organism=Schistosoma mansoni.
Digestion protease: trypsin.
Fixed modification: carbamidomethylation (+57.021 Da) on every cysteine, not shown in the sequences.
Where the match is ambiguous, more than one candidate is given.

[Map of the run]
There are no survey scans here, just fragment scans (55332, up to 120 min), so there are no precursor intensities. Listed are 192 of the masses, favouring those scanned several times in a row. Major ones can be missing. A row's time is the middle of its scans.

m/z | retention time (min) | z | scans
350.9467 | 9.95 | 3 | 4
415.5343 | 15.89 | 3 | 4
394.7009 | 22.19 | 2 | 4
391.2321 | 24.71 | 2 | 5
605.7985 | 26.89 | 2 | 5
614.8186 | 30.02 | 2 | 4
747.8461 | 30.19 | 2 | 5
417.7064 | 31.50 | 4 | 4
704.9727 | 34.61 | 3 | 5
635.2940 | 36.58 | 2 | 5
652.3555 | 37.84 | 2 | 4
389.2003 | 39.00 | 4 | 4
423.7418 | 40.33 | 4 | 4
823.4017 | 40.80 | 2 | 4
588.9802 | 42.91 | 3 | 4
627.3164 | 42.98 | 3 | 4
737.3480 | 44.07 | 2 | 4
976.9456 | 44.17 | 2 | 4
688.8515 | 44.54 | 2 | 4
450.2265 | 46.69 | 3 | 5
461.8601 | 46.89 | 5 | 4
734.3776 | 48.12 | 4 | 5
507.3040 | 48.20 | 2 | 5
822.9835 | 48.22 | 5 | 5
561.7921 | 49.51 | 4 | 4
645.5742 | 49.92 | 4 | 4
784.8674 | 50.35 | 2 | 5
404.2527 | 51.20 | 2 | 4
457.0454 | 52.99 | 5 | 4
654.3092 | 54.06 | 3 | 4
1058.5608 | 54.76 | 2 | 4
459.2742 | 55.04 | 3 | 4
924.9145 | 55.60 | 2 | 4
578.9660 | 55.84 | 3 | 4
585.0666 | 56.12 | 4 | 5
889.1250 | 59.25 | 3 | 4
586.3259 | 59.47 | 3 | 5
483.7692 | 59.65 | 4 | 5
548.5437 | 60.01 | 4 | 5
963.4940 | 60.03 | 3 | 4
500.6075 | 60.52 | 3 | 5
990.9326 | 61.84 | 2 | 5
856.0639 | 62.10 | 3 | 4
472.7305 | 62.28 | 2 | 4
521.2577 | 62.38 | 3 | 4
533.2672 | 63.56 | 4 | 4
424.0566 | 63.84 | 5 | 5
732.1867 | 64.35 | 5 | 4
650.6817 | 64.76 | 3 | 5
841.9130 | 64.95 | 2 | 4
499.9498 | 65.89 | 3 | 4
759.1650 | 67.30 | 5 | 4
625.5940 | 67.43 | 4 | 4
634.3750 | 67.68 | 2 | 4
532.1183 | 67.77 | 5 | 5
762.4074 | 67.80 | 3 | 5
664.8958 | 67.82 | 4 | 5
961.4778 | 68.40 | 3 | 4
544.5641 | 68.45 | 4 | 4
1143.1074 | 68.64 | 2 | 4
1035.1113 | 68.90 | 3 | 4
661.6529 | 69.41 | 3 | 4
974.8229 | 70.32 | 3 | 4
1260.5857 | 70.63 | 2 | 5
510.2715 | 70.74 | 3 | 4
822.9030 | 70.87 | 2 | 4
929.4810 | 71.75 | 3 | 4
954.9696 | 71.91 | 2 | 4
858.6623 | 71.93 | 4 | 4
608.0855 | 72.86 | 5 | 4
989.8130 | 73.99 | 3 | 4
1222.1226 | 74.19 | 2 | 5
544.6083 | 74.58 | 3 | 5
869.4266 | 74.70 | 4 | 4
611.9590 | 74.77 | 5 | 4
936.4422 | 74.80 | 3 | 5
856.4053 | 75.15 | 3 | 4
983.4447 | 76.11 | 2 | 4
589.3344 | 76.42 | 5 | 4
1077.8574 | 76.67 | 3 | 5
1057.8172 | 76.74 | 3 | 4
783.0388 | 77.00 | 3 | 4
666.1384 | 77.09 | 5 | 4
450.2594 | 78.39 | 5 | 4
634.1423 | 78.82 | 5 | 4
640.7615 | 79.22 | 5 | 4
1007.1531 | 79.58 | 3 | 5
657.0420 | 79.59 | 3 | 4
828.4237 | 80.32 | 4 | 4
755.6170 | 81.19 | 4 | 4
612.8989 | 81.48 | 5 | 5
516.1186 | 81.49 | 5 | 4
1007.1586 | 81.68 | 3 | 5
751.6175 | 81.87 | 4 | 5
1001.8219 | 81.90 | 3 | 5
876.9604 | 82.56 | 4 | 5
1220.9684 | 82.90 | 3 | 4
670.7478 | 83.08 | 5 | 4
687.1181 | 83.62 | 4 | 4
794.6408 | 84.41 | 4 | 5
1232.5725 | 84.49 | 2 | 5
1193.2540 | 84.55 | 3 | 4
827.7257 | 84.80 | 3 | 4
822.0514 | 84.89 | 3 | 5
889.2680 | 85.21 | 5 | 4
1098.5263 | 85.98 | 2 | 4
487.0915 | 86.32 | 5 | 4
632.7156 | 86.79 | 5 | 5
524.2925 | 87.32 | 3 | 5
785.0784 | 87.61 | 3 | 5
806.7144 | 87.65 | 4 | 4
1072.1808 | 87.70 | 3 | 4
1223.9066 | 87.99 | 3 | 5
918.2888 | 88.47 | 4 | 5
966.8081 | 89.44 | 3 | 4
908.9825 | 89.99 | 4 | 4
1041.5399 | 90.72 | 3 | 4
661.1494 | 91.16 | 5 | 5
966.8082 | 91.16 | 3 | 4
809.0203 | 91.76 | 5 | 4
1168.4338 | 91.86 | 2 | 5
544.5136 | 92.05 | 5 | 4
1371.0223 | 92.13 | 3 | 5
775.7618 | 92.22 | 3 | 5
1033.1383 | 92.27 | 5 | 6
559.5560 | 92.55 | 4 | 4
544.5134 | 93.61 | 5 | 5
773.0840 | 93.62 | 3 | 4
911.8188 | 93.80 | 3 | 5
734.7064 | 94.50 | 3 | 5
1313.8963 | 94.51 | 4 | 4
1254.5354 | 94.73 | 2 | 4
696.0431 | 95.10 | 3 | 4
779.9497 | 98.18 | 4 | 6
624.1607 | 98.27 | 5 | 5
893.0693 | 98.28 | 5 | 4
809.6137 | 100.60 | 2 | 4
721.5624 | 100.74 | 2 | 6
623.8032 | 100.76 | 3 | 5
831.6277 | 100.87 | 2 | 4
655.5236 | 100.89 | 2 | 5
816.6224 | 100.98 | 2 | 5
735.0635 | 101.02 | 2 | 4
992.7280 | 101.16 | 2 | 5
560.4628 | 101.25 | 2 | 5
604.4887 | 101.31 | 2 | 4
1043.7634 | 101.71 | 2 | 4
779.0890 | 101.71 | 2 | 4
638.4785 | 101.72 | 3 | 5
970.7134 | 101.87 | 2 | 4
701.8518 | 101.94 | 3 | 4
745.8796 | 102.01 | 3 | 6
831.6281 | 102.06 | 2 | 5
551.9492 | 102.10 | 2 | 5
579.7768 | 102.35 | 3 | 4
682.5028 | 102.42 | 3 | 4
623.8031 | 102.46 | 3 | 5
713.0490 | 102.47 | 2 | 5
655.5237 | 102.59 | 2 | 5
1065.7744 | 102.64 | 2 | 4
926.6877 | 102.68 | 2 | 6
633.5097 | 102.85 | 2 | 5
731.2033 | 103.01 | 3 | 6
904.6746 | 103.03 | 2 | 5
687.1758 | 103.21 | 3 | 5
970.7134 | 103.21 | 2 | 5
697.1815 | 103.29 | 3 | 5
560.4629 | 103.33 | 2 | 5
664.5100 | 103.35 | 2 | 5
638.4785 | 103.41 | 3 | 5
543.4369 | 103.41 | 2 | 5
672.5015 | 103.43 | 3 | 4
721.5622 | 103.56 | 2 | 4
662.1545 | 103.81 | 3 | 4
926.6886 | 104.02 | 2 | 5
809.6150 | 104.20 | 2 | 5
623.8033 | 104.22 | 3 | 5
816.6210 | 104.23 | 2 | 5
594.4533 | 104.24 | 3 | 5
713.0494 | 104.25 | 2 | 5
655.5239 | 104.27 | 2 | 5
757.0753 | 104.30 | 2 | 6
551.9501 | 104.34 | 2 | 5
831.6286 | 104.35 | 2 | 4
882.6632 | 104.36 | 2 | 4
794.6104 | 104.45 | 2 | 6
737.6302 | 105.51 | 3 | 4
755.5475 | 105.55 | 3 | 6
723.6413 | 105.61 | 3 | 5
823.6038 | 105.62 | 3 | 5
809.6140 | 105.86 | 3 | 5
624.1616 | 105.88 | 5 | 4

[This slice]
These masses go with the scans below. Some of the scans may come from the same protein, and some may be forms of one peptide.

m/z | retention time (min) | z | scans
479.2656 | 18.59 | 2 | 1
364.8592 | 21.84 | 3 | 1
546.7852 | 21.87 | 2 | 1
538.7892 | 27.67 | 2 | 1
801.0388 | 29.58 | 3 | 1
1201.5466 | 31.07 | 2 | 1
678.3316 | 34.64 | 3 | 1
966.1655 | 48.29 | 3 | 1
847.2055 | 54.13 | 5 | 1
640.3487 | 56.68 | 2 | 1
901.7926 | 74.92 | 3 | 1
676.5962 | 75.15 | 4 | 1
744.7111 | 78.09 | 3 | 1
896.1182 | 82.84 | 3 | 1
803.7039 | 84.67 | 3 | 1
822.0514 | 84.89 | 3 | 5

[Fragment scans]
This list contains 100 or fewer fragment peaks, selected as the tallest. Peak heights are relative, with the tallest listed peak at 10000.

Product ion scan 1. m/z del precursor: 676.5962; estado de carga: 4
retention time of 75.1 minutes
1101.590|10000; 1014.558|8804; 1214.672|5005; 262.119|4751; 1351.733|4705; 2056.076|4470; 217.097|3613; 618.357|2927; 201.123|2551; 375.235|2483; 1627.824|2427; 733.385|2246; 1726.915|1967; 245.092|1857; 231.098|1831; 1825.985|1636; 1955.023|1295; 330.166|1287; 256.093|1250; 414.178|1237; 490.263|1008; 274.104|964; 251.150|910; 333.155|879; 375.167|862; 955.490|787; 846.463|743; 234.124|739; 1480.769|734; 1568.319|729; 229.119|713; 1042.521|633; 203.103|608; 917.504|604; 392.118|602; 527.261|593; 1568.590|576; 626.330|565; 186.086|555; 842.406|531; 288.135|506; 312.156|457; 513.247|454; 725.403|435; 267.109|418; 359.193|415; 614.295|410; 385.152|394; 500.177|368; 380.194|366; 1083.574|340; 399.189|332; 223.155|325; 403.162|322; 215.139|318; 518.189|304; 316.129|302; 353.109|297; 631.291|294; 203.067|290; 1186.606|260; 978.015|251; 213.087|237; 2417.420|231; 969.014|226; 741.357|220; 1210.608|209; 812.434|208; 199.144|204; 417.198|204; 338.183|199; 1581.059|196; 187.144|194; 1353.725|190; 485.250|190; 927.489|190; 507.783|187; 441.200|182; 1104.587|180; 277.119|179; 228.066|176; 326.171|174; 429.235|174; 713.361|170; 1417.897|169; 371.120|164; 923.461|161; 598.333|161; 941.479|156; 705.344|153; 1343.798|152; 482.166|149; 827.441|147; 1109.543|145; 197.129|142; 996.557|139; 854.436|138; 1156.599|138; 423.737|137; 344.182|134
Best hit: FNASDITEVVFEHLSPAIDKDSIR
Assignment confidence: 99%
Explained peaks:
375.235,y3
490.263,y4
618.357,y5
733.385,y6
846.463,y7
423.737,y7^2
917.504,y8
1014.558,y9
507.783,y9^2
1101.590,y10
1214.672,y11
1351.733,y12
1480.769,y13
1726.915,y15
1825.985,y16
1955.023,y17
978.015,y17^2
2056.076,y18
262.119,b2
333.155,b3
996.557,y9-18
1083.574,y10-18
969.014,y17-18^2
245.092,b2-17
316.129,b3-17
403.162,b4-17
518.189,b5-17
234.124,a2
186.086,int. NA
187.144,int. IT-28
197.129,int. IT-18
199.144,int. VV
201.123,int. LS
203.067,int. SD
203.103,int. TE-28
213.087,int. TE-18
215.139,int. IT
223.155,int. HL-28
229.119,int. DI
231.098,int. TE
251.150,int. HL
256.093,int. ASD-18
267.109,int. EH
274.104,int. ASD
277.119,int. FE
312.156,int. DIT-18
326.171,int. ITE-18
330.166,int. DIT
338.183,int. HLS
344.182,int. ITE
380.194,int. EHL
414.178,int. FEH
417.198,int. SDIT
429.235,int. TEVV
513.247,int. VFEH
527.261,int. FEHL

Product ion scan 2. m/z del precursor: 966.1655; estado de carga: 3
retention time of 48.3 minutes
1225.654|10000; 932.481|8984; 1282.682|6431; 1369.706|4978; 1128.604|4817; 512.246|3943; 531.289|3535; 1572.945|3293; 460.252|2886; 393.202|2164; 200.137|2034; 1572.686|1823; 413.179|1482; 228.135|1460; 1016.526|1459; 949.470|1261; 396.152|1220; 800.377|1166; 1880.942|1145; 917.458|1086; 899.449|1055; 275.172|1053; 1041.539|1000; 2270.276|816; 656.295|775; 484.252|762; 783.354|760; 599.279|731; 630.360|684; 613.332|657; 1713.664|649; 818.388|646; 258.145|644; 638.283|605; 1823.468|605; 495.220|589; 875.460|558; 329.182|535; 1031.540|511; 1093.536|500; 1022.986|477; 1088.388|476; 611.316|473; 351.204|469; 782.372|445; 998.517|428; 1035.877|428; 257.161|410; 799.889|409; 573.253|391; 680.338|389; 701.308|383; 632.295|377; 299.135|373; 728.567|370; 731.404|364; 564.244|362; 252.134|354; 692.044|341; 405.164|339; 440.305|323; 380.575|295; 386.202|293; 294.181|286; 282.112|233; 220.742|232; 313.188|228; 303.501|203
Best hit: NITSTN(+0.98)SVVVPSGGNVSGPPVGSGTVAGQQK
Assignment confidence: 95%
Explained peaks:
275.172,y2
460.252,y4
531.289,y5
630.360,y6
731.404,y7
875.460,y9
932.481,y10
1031.540,y11
1128.604,y12
1225.654,y13
613.332,y13^2
1282.682,y14
1369.706,y15
1880.942,y21
228.135,b2
329.182,b3
632.295,b6
818.388,b8
917.458,b9
1016.526,b10
257.161,y2-18
258.145,y2-17
386.202,y3-17
701.308,b7-18
800.377,b8-18
899.449,b9-18
998.517,b10-18
200.137,a2
252.134,int. GPP
294.181,int. PPV
299.135,int. PSGG
351.204,int. GPPV
405.164,int. TSTN(+0.98)
413.179,int. PSGGN
512.246,int. PSGGNV

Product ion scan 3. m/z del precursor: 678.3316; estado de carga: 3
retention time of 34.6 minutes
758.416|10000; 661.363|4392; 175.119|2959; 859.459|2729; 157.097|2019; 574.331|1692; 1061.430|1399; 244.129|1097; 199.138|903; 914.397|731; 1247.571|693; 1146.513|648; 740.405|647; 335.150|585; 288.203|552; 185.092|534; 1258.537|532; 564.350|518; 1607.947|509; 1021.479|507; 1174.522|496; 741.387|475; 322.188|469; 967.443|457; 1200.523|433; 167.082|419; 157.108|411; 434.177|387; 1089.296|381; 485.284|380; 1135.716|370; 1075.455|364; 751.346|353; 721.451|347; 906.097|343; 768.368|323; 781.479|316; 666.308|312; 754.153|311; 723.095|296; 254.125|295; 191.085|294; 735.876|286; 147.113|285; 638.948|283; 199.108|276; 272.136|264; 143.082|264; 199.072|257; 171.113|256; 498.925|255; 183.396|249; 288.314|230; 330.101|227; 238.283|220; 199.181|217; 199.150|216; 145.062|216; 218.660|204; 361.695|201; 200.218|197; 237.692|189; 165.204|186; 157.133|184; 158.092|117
Best hit: VGSMDNERDGITPSGTLQR
Assignment confidence: 99%
Explained peaks:
175.119,y1
574.331,y5
661.363,y6
758.416,y7
859.459,y8
157.097,b2
244.129,b3
1061.430,b10
1174.522,b11
157.108,y1-18
158.092,y1-17
740.405,y7-18
741.387,y7-17
1258.537,b12-17
145.062,int. GS
167.082,int. PS-18
171.113,int. GI
185.092,int. PS
199.108,int. TP
272.136,int. RD

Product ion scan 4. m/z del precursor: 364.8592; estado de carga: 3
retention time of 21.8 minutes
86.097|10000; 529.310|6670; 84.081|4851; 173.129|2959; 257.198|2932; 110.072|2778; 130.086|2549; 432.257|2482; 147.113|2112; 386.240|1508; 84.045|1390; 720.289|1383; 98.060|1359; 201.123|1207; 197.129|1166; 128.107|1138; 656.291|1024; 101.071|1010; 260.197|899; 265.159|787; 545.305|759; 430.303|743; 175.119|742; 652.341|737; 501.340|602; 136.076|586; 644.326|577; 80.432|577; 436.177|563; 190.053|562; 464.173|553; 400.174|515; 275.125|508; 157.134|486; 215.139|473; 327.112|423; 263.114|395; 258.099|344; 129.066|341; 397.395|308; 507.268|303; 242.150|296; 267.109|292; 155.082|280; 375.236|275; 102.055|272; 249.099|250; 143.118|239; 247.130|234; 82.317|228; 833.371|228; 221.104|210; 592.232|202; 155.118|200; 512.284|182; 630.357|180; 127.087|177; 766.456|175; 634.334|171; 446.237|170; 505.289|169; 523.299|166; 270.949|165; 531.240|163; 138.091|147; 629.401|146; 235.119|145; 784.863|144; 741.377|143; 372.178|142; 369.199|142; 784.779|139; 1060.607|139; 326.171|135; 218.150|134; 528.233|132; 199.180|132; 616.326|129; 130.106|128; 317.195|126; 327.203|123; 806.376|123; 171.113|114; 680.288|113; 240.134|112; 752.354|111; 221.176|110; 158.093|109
Best hit: (+42.01)-M(+15.99)HHQAGLIK
Assignment confidence: 99%
Explained peaks:
147.113,y1
260.197,y2
430.303,y4
501.340,y5
629.401,y6
766.456,y7
190.053,b1
327.112,b2
464.173,b3
592.232,b4
720.289,b6
833.371,b7
130.086,y1-17
263.114,b2-64
400.174,b3-64
528.233,b4-64
656.291,b6-64
436.177,a3
242.150,int. AGL
84.045,Imm-Q-17
84.081,Imm-K-17
86.097,Imm-L/I
101.071,Imm-Q
110.072,Imm-H

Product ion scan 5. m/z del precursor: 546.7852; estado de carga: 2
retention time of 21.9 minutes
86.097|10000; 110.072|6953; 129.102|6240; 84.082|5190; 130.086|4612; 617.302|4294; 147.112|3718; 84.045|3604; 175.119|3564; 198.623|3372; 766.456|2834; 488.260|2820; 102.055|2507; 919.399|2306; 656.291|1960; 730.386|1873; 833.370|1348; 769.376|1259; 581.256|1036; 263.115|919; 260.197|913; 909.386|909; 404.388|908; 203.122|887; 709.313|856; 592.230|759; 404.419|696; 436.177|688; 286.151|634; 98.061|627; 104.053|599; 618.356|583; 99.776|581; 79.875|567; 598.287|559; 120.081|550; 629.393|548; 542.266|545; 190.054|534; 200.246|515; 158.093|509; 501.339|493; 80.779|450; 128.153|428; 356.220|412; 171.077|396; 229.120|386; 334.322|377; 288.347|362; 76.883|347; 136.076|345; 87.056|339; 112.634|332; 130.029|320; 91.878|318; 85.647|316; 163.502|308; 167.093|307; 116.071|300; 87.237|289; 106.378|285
Same neutral mass as scan 4, in a different charge state and at about the same time. Recurring here: scan 4's b1, b4, b7, y1, y2, y5, y6 and y7.
Best hit: (+42.01)-M(+15.99)HHQAGLIK
Assignment confidence: 99%
Explained peaks:
147.112,y1
260.197,y2
501.339,y5
629.393,y6
766.456,y7
190.054,b1
592.230,b4
833.370,b7
129.102,y1-18
130.086,y1-17
263.115,b2-64
656.291,b6-64
769.376,b7-64
436.177,a3
84.045,Imm-Q-17
84.082,Imm-K-17
86.097,Imm-L/I
104.053,Imm-M
110.072,Imm-H

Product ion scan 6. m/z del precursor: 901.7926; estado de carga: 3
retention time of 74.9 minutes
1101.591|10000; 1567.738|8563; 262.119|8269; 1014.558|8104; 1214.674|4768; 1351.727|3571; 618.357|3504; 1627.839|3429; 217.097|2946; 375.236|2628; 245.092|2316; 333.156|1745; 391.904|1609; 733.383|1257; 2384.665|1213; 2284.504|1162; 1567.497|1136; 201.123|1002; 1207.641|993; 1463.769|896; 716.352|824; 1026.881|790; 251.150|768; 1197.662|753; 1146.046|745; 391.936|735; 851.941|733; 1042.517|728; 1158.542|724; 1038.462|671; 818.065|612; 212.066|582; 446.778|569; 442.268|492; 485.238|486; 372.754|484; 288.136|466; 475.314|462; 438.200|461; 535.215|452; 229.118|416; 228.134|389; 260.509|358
The same neutral mass as scan 1, in a different charge state and at about the same time. Shared peaks include that scan's b3, y3, y5, y6, y9, y10, y11 and y12.
Best hit: FNASDITEVVFEHLSPAIDKDSIR
Assignment confidence: 90%
Explained peaks:
375.236,y3
618.357,y5
733.383,y6
1014.558,y9
1101.591,y10
1214.674,y11
1351.727,y12
1627.839,y14
262.119,b2
333.156,b3
535.215,b5
716.352,y6-17
245.092,b2-17
201.123,int. LS
229.118,int. DI
251.150,int. HL

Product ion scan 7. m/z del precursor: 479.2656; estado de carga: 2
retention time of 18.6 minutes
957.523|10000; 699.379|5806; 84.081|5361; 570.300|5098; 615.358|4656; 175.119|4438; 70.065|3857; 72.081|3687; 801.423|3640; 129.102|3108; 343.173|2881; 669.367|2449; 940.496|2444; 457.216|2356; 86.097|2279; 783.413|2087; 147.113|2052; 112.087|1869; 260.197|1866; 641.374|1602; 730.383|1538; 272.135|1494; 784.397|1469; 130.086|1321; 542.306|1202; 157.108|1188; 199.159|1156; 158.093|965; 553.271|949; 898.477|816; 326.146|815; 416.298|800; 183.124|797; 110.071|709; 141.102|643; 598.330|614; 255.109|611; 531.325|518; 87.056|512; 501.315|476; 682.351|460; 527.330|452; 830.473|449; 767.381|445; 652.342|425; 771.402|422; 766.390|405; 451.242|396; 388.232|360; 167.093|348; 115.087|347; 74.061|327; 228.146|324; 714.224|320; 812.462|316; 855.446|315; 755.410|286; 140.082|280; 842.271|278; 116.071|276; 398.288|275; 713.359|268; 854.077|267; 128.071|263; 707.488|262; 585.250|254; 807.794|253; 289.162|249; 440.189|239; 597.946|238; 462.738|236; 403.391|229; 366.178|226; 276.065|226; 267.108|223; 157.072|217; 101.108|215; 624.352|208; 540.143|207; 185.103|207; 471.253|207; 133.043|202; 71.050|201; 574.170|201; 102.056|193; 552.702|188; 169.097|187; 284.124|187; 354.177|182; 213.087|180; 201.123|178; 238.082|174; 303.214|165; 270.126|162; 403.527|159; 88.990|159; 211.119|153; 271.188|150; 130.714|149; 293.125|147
Best hit: RADNLVNR
Assignment confidence: 99%
Explained peaks:
175.119,y1
289.162,y2
388.232,y3
501.315,y4
615.358,y5
730.383,y6
801.423,y7
228.146,b2
343.173,b3
457.216,b4
570.300,b5
669.367,b6
783.413,b7
157.108,y1-18
158.093,y1-17
272.135,y2-17
598.330,y5-17
713.359,y6-17
784.397,y7-17
211.119,b2-17
326.146,b3-17
440.189,b4-17
553.271,b5-17
652.342,b6-17
766.390,b7-17
542.306,a5
641.374,a6
957.523,p
72.081,Imm-V
86.097,Imm-L/I
87.056,Imm-N
112.087,Imm-R-17
Apparently also in the isolation window: RKLEGDLK, charge 2, m/z 479.79; its peaks: y1 147.113, y2 260.197, b3 398.288, b4 527.330, b6 699.379, b7 812.462

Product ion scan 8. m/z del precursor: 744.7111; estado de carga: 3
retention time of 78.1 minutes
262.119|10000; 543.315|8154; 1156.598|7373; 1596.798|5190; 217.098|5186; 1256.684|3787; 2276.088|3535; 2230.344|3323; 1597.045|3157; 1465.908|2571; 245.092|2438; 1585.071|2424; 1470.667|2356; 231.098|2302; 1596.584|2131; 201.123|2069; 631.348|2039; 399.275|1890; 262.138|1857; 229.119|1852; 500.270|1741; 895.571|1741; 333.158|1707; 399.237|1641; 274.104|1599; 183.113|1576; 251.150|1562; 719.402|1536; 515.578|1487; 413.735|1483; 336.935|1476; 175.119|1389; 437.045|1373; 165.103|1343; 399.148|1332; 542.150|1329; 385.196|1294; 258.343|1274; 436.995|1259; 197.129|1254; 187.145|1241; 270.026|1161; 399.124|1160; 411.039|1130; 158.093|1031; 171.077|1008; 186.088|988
Compared with scan 1, the neutral mass is about 471.24 Da lighter. The peaks in common include that scan's b2 and b3. Shifted by that mass: that scan's y6 to 262.138 (y2 here), y9 to 543.315 (y5 here).
Best hit: FNASDITEVVFEHLSPAIDK
Assignment confidence: 90%
Explained peaks:
262.138,y2
543.315,y5
1156.598,y10
262.119,b2
333.158,b3
245.092,b2-17
274.104,int. ASD

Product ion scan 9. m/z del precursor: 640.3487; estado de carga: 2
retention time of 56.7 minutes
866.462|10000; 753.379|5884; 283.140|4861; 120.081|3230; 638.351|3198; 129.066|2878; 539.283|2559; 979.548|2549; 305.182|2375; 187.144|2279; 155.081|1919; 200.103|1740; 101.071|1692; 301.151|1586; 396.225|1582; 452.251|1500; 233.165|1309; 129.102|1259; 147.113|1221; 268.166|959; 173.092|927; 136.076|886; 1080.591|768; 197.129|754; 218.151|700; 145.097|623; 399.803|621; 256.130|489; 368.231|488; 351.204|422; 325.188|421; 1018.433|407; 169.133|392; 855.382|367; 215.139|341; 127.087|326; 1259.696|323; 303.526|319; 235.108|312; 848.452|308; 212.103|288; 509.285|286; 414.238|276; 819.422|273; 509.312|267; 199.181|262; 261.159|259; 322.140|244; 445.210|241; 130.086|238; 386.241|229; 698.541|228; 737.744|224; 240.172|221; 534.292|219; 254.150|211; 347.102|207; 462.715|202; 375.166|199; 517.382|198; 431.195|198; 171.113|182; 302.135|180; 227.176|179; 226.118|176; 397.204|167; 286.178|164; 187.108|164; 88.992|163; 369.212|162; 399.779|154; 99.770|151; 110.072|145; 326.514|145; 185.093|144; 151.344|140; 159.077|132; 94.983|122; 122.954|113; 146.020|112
Best hit: GAATILDVSFSAK
Assignment confidence: 99%
Explained peaks:
147.113,y1
218.151,y2
305.182,y3
452.251,y4
539.283,y5
638.351,y6
753.379,y7
866.462,y8
979.548,y9
1080.591,y10
129.066,b2
200.103,b3
301.151,b4
414.238,b5
129.102,y1-18
130.086,y1-17
848.452,y8-18
283.140,b4-18
396.225,b5-18
509.312,b6-18
101.071,a2
386.241,a5
145.097,int. AT-28
155.081,int. AT-18
159.077,int. SA
173.092,int. AT
187.108,int. VS
187.144,int. TI-28
197.129,int. TI-18
199.181,int. IL-28
215.139,int. TI
227.176,int. IL
235.108,int. SF
268.166,int. ATI-18
286.178,int. ATI
302.135,int. DVS
322.140,int. SFS
120.081,Imm-F

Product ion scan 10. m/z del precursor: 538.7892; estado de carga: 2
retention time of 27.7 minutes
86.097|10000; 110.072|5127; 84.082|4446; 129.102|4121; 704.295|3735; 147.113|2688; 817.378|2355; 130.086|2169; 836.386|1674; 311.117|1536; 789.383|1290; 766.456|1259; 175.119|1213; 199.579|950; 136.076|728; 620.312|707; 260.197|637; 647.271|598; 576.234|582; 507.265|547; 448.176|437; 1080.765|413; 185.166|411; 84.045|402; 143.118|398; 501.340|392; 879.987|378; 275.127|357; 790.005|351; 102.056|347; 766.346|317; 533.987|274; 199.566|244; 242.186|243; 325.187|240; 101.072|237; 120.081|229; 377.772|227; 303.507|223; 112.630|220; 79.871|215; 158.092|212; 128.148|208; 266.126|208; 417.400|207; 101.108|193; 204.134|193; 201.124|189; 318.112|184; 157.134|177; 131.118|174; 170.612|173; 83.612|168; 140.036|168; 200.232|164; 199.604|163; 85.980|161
Relative to scan 4, the neutral mass is about 15.99 Da lighter. Shared peaks include scan 4's y1, y2, y5 and y7. Moved by the same mass: scan 4's b2 to 311.117, b3 to 448.176, b4 to 576.234, b6 to 704.295, b7 to 817.378.
Best hit: (+42.01)-MHHQAGLIK
Assignment confidence: 99%
Explained peaks:
147.113,y1
260.197,y2
501.340,y5
766.456,y7
311.117,b2
448.176,b3
576.234,b4
647.271,b5
704.295,b6
817.378,b7
129.102,y1-18
130.086,y1-17
242.186,y2-18
789.383,a7
266.126,int. HQ
275.127,int. HH
84.045,Imm-Q-17
84.082,Imm-K-17
86.097,Imm-L/I
101.072,Imm-Q
101.108,Imm-K
110.072,Imm-H

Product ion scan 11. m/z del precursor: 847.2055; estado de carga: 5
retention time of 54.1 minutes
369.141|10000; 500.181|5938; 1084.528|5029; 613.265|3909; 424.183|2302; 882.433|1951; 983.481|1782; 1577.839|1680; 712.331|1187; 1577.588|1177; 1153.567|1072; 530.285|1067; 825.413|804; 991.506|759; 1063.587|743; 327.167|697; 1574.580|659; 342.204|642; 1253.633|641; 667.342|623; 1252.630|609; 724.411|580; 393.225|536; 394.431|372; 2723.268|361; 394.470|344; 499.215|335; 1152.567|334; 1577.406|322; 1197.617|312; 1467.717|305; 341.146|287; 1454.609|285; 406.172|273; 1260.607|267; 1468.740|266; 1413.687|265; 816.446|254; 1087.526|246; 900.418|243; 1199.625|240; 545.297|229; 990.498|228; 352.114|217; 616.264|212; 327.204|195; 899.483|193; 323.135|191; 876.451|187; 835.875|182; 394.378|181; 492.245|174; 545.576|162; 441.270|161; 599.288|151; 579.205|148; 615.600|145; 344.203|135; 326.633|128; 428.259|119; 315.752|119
Best hit: (-17.03)-QQEMLVLNPQTGDVLSDQYSSHHQTNTITTGGTHHFAR
Assignment confidence: 90%
Explained peaks:
393.225,y3
530.285,y4
667.342,y5
882.433,y8
983.481,y9
492.245,y9^2
1084.528,y10
1197.617,y11
369.141,b3
500.181,b4
613.265,b5
712.331,b6
825.413,b7
352.114,b3-17
341.146,a3
327.167,int. PQT
327.204,int. VLN
344.203,int. MLV
499.215,int. PQTGD

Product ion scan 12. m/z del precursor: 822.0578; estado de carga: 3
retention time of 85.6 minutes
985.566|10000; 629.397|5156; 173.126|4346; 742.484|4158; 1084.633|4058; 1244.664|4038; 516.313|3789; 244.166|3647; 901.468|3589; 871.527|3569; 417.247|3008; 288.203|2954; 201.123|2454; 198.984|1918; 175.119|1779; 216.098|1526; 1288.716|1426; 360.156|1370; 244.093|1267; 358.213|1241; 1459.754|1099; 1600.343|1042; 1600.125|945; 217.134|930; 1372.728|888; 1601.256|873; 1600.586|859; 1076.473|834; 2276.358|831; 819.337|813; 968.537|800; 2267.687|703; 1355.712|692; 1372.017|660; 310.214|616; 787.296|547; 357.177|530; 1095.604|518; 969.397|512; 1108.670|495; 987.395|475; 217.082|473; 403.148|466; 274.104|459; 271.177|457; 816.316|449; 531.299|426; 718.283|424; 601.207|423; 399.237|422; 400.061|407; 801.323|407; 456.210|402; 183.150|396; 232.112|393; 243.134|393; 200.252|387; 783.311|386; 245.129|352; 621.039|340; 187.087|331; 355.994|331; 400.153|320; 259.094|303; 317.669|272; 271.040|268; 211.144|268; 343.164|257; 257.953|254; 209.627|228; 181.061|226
Best hit: SLSGEEDTWSQCVNELLVELR
Assignment confidence: 99%
Explained peaks:
175.119,y1
288.203,y2
417.247,y3
516.313,y4
629.397,y5
742.484,y6
871.527,y7
985.566,y8
1084.633,y9
1244.664,y10
1372.728,y11
1459.754,y12
201.123,b2
718.283,b7
819.337,b8
271.177,y2-17
399.237,y3-18
968.537,y8-17
1355.712,y11-17
456.210,b5-18
801.323,b8-18
987.395,b9-18
173.126,a2
216.098,int. SQ
217.082,int. DT
243.134,int. EL
244.093,int. NE
259.094,int. EE
274.104,int. SGE
343.164,int. VNE
357.177,int. NEL
403.148,int. SGEE

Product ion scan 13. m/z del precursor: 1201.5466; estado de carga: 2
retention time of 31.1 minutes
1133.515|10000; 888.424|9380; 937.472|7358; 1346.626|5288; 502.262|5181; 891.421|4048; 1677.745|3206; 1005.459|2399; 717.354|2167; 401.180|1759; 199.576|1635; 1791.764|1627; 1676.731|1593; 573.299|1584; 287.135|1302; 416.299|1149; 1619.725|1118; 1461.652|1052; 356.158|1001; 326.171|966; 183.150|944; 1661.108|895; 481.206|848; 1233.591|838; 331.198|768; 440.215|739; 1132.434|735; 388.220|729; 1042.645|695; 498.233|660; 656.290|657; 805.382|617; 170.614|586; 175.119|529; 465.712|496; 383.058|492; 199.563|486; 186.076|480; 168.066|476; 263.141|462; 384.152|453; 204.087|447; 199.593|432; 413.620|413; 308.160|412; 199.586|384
Best hit: TGQNPIDGGTN(+0.98)GGVGANSSGSAGGGPSK
Assignment confidence: 98%
Explained peaks:
331.198,y3
388.220,y4
502.262,y6
573.299,y7
717.354,y9
891.421,y11
1005.459,y12
1133.515,y14
1346.626,y17
1461.652,y18
1619.725,y20
1676.731,y21
1791.764,y22
287.135,b3
401.180,b4
498.233,b5
384.152,b4-17
481.206,b5-17
326.171,int. PID
440.215,int. NPID
1677.745,y21+i

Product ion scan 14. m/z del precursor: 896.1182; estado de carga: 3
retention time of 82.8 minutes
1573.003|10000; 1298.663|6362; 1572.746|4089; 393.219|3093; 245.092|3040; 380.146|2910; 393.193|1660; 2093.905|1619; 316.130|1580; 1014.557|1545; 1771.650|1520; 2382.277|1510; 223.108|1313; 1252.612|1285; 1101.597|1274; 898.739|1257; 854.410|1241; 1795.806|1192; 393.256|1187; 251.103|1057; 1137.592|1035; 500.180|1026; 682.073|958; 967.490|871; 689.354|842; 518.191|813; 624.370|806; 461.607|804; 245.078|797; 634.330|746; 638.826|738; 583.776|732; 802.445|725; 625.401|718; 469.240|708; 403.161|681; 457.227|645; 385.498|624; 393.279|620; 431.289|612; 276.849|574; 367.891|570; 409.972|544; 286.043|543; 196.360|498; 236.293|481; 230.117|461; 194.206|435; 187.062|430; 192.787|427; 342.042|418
Best hit: FN(-17.03)ASDITEVVFEHLSPAIDKDSIR
Assignment confidence: 40%
Explained peaks:
1014.557,y9
1101.597,y10
245.092,b2
316.130,b3
403.161,b4
518.191,b5
500.180,b5-18

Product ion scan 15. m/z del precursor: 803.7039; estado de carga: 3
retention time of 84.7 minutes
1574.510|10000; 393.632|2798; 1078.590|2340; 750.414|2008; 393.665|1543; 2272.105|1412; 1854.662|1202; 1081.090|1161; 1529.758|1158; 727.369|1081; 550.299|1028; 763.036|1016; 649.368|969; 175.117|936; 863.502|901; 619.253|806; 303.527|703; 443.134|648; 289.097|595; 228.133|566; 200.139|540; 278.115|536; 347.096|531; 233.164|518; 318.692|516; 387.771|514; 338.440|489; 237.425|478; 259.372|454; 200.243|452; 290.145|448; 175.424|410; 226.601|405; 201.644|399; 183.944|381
Best hit: QVYNMFECQMSQLTVFLDR
Assignment confidence: 90%
Explained peaks:
175.117,y1
290.145,y2
550.299,y4
649.368,y5
750.414,y6
863.502,y7
1078.590,y9
228.133,b2
619.253,b5-17
200.139,a2

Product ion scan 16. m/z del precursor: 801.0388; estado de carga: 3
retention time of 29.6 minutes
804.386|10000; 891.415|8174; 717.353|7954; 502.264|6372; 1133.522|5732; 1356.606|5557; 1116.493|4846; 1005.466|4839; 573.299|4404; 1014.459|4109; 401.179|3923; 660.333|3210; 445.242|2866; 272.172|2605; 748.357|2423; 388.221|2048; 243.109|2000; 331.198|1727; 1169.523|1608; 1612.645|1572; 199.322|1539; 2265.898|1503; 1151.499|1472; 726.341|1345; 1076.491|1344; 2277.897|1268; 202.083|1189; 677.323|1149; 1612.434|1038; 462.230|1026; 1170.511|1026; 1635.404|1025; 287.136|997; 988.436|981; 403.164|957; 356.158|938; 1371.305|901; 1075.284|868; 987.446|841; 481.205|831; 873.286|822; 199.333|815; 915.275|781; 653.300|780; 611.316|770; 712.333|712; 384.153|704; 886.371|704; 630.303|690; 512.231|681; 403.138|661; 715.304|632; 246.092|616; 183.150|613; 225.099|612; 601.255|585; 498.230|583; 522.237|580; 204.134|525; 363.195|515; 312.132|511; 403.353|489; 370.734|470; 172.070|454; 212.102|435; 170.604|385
Relative to scan 13, this peptide measures about 0.98 Da lighter. Shared peaks include scan 13's y3, y4, y6, y7, y9, y11, y12 and y14.
Best hit: TGQNPIDGGTNGGVGANSSGSAGGGPSK
Assignment confidence: 99%
Explained peaks:
331.198,y3
388.221,y4
445.242,y5
502.264,y6
573.299,y7
660.333,y8
717.353,y9
804.386,y10
891.415,y11
1005.466,y12
1076.491,y13
1133.522,y14
287.136,b3
401.179,b4
498.230,b5
611.316,b6
726.341,b7
1169.523,b13
987.446,y12-18
988.436,y12-17
1116.493,y14-17
384.153,b4-17
481.205,b5-17
1151.499,b13-18
172.070,int. NG
202.083,int. NS
212.102,int. NP
243.109,int. QN

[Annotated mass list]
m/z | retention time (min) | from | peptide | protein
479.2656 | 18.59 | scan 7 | RADNLVNR | DUF4139 domain-containing protein (A0A5K4ENJ7)
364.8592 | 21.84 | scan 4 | (+42.01)-M(+15.99)HHQAGLIK | DUF4139 domain-containing protein (A0A5K4ENJ7)
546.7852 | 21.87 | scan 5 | (+42.01)-M(+15.99)HHQAGLIK | DUF4139 domain-containing protein (A0A5K4ENJ7)
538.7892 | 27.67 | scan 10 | (+42.01)-MHHQAGLIK | DUF4139 domain-containing protein (A0A5K4ENJ7)
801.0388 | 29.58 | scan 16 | TGQNPIDGGTNGGVGANSSGSAGGGPSK | DUF4139 domain-containing protein (A0A5K4ENJ7)
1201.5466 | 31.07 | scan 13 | TGQNPIDGGTN(+0.98)GGVGANSSGSAGGGPSK | DUF4139 domain-containing protein (A0A5K4ENJ7)
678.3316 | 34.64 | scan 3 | VGSMDNERDGITPSGTLQR | a variant or close relative of DUF4139 domain-containing protein (A0A5K4ENJ7)
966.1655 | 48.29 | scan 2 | NITSTN(+0.98)SVVVPSGGNVSGPPVGSGTVAGQQK | DUF4139 domain-containing protein (A0A5K4ENJ7)
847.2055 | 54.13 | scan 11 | (-17.03)-QQEMLVLNPQTGDVLSDQYSSHHQTNTITTGGTHHFAR | DUF4139 domain-containing protein (A0A5K4ENJ7)
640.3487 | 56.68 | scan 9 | GAATILDVSFSAK | DUF4139 domain-containing protein (A0A5K4ENJ7)
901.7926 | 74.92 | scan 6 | FNASDITEVVFEHLSPAIDKDSIR | DUF4139 domain-containing protein (A0A5K4ENJ7)
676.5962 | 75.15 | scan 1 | FNASDITEVVFEHLSPAIDKDSIR | DUF4139 domain-containing protein (A0A5K4ENJ7)
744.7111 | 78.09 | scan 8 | FNASDITEVVFEHLSPAIDK | DUF4139 domain-containing protein (A0A5K4ENJ7)
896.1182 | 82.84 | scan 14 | FN(-17.03)ASDITEVVFEHLSPAIDKDSIR (only a guess) | DUF4139 domain-containing protein (A0A5K4ENJ7), if the peptide is right
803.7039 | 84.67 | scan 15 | QVYNMFECQMSQLTVFLDR | DUF4139 domain-containing protein (A0A5K4ENJ7)
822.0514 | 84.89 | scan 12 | SLSGEEDTWSQCVNELLVELR | DUF4139 domain-containing protein (A0A5K4ENJ7)

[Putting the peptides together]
- Scans 1, 2, 3, 4, 5, 6, 7, 8, 9, 10, 11, 12, 13, 15 and 16: 11 peptides of DUF4139 domain-containing protein (A0A5K4ENJ7) or of its close relatives. Scan 14 may belong here too.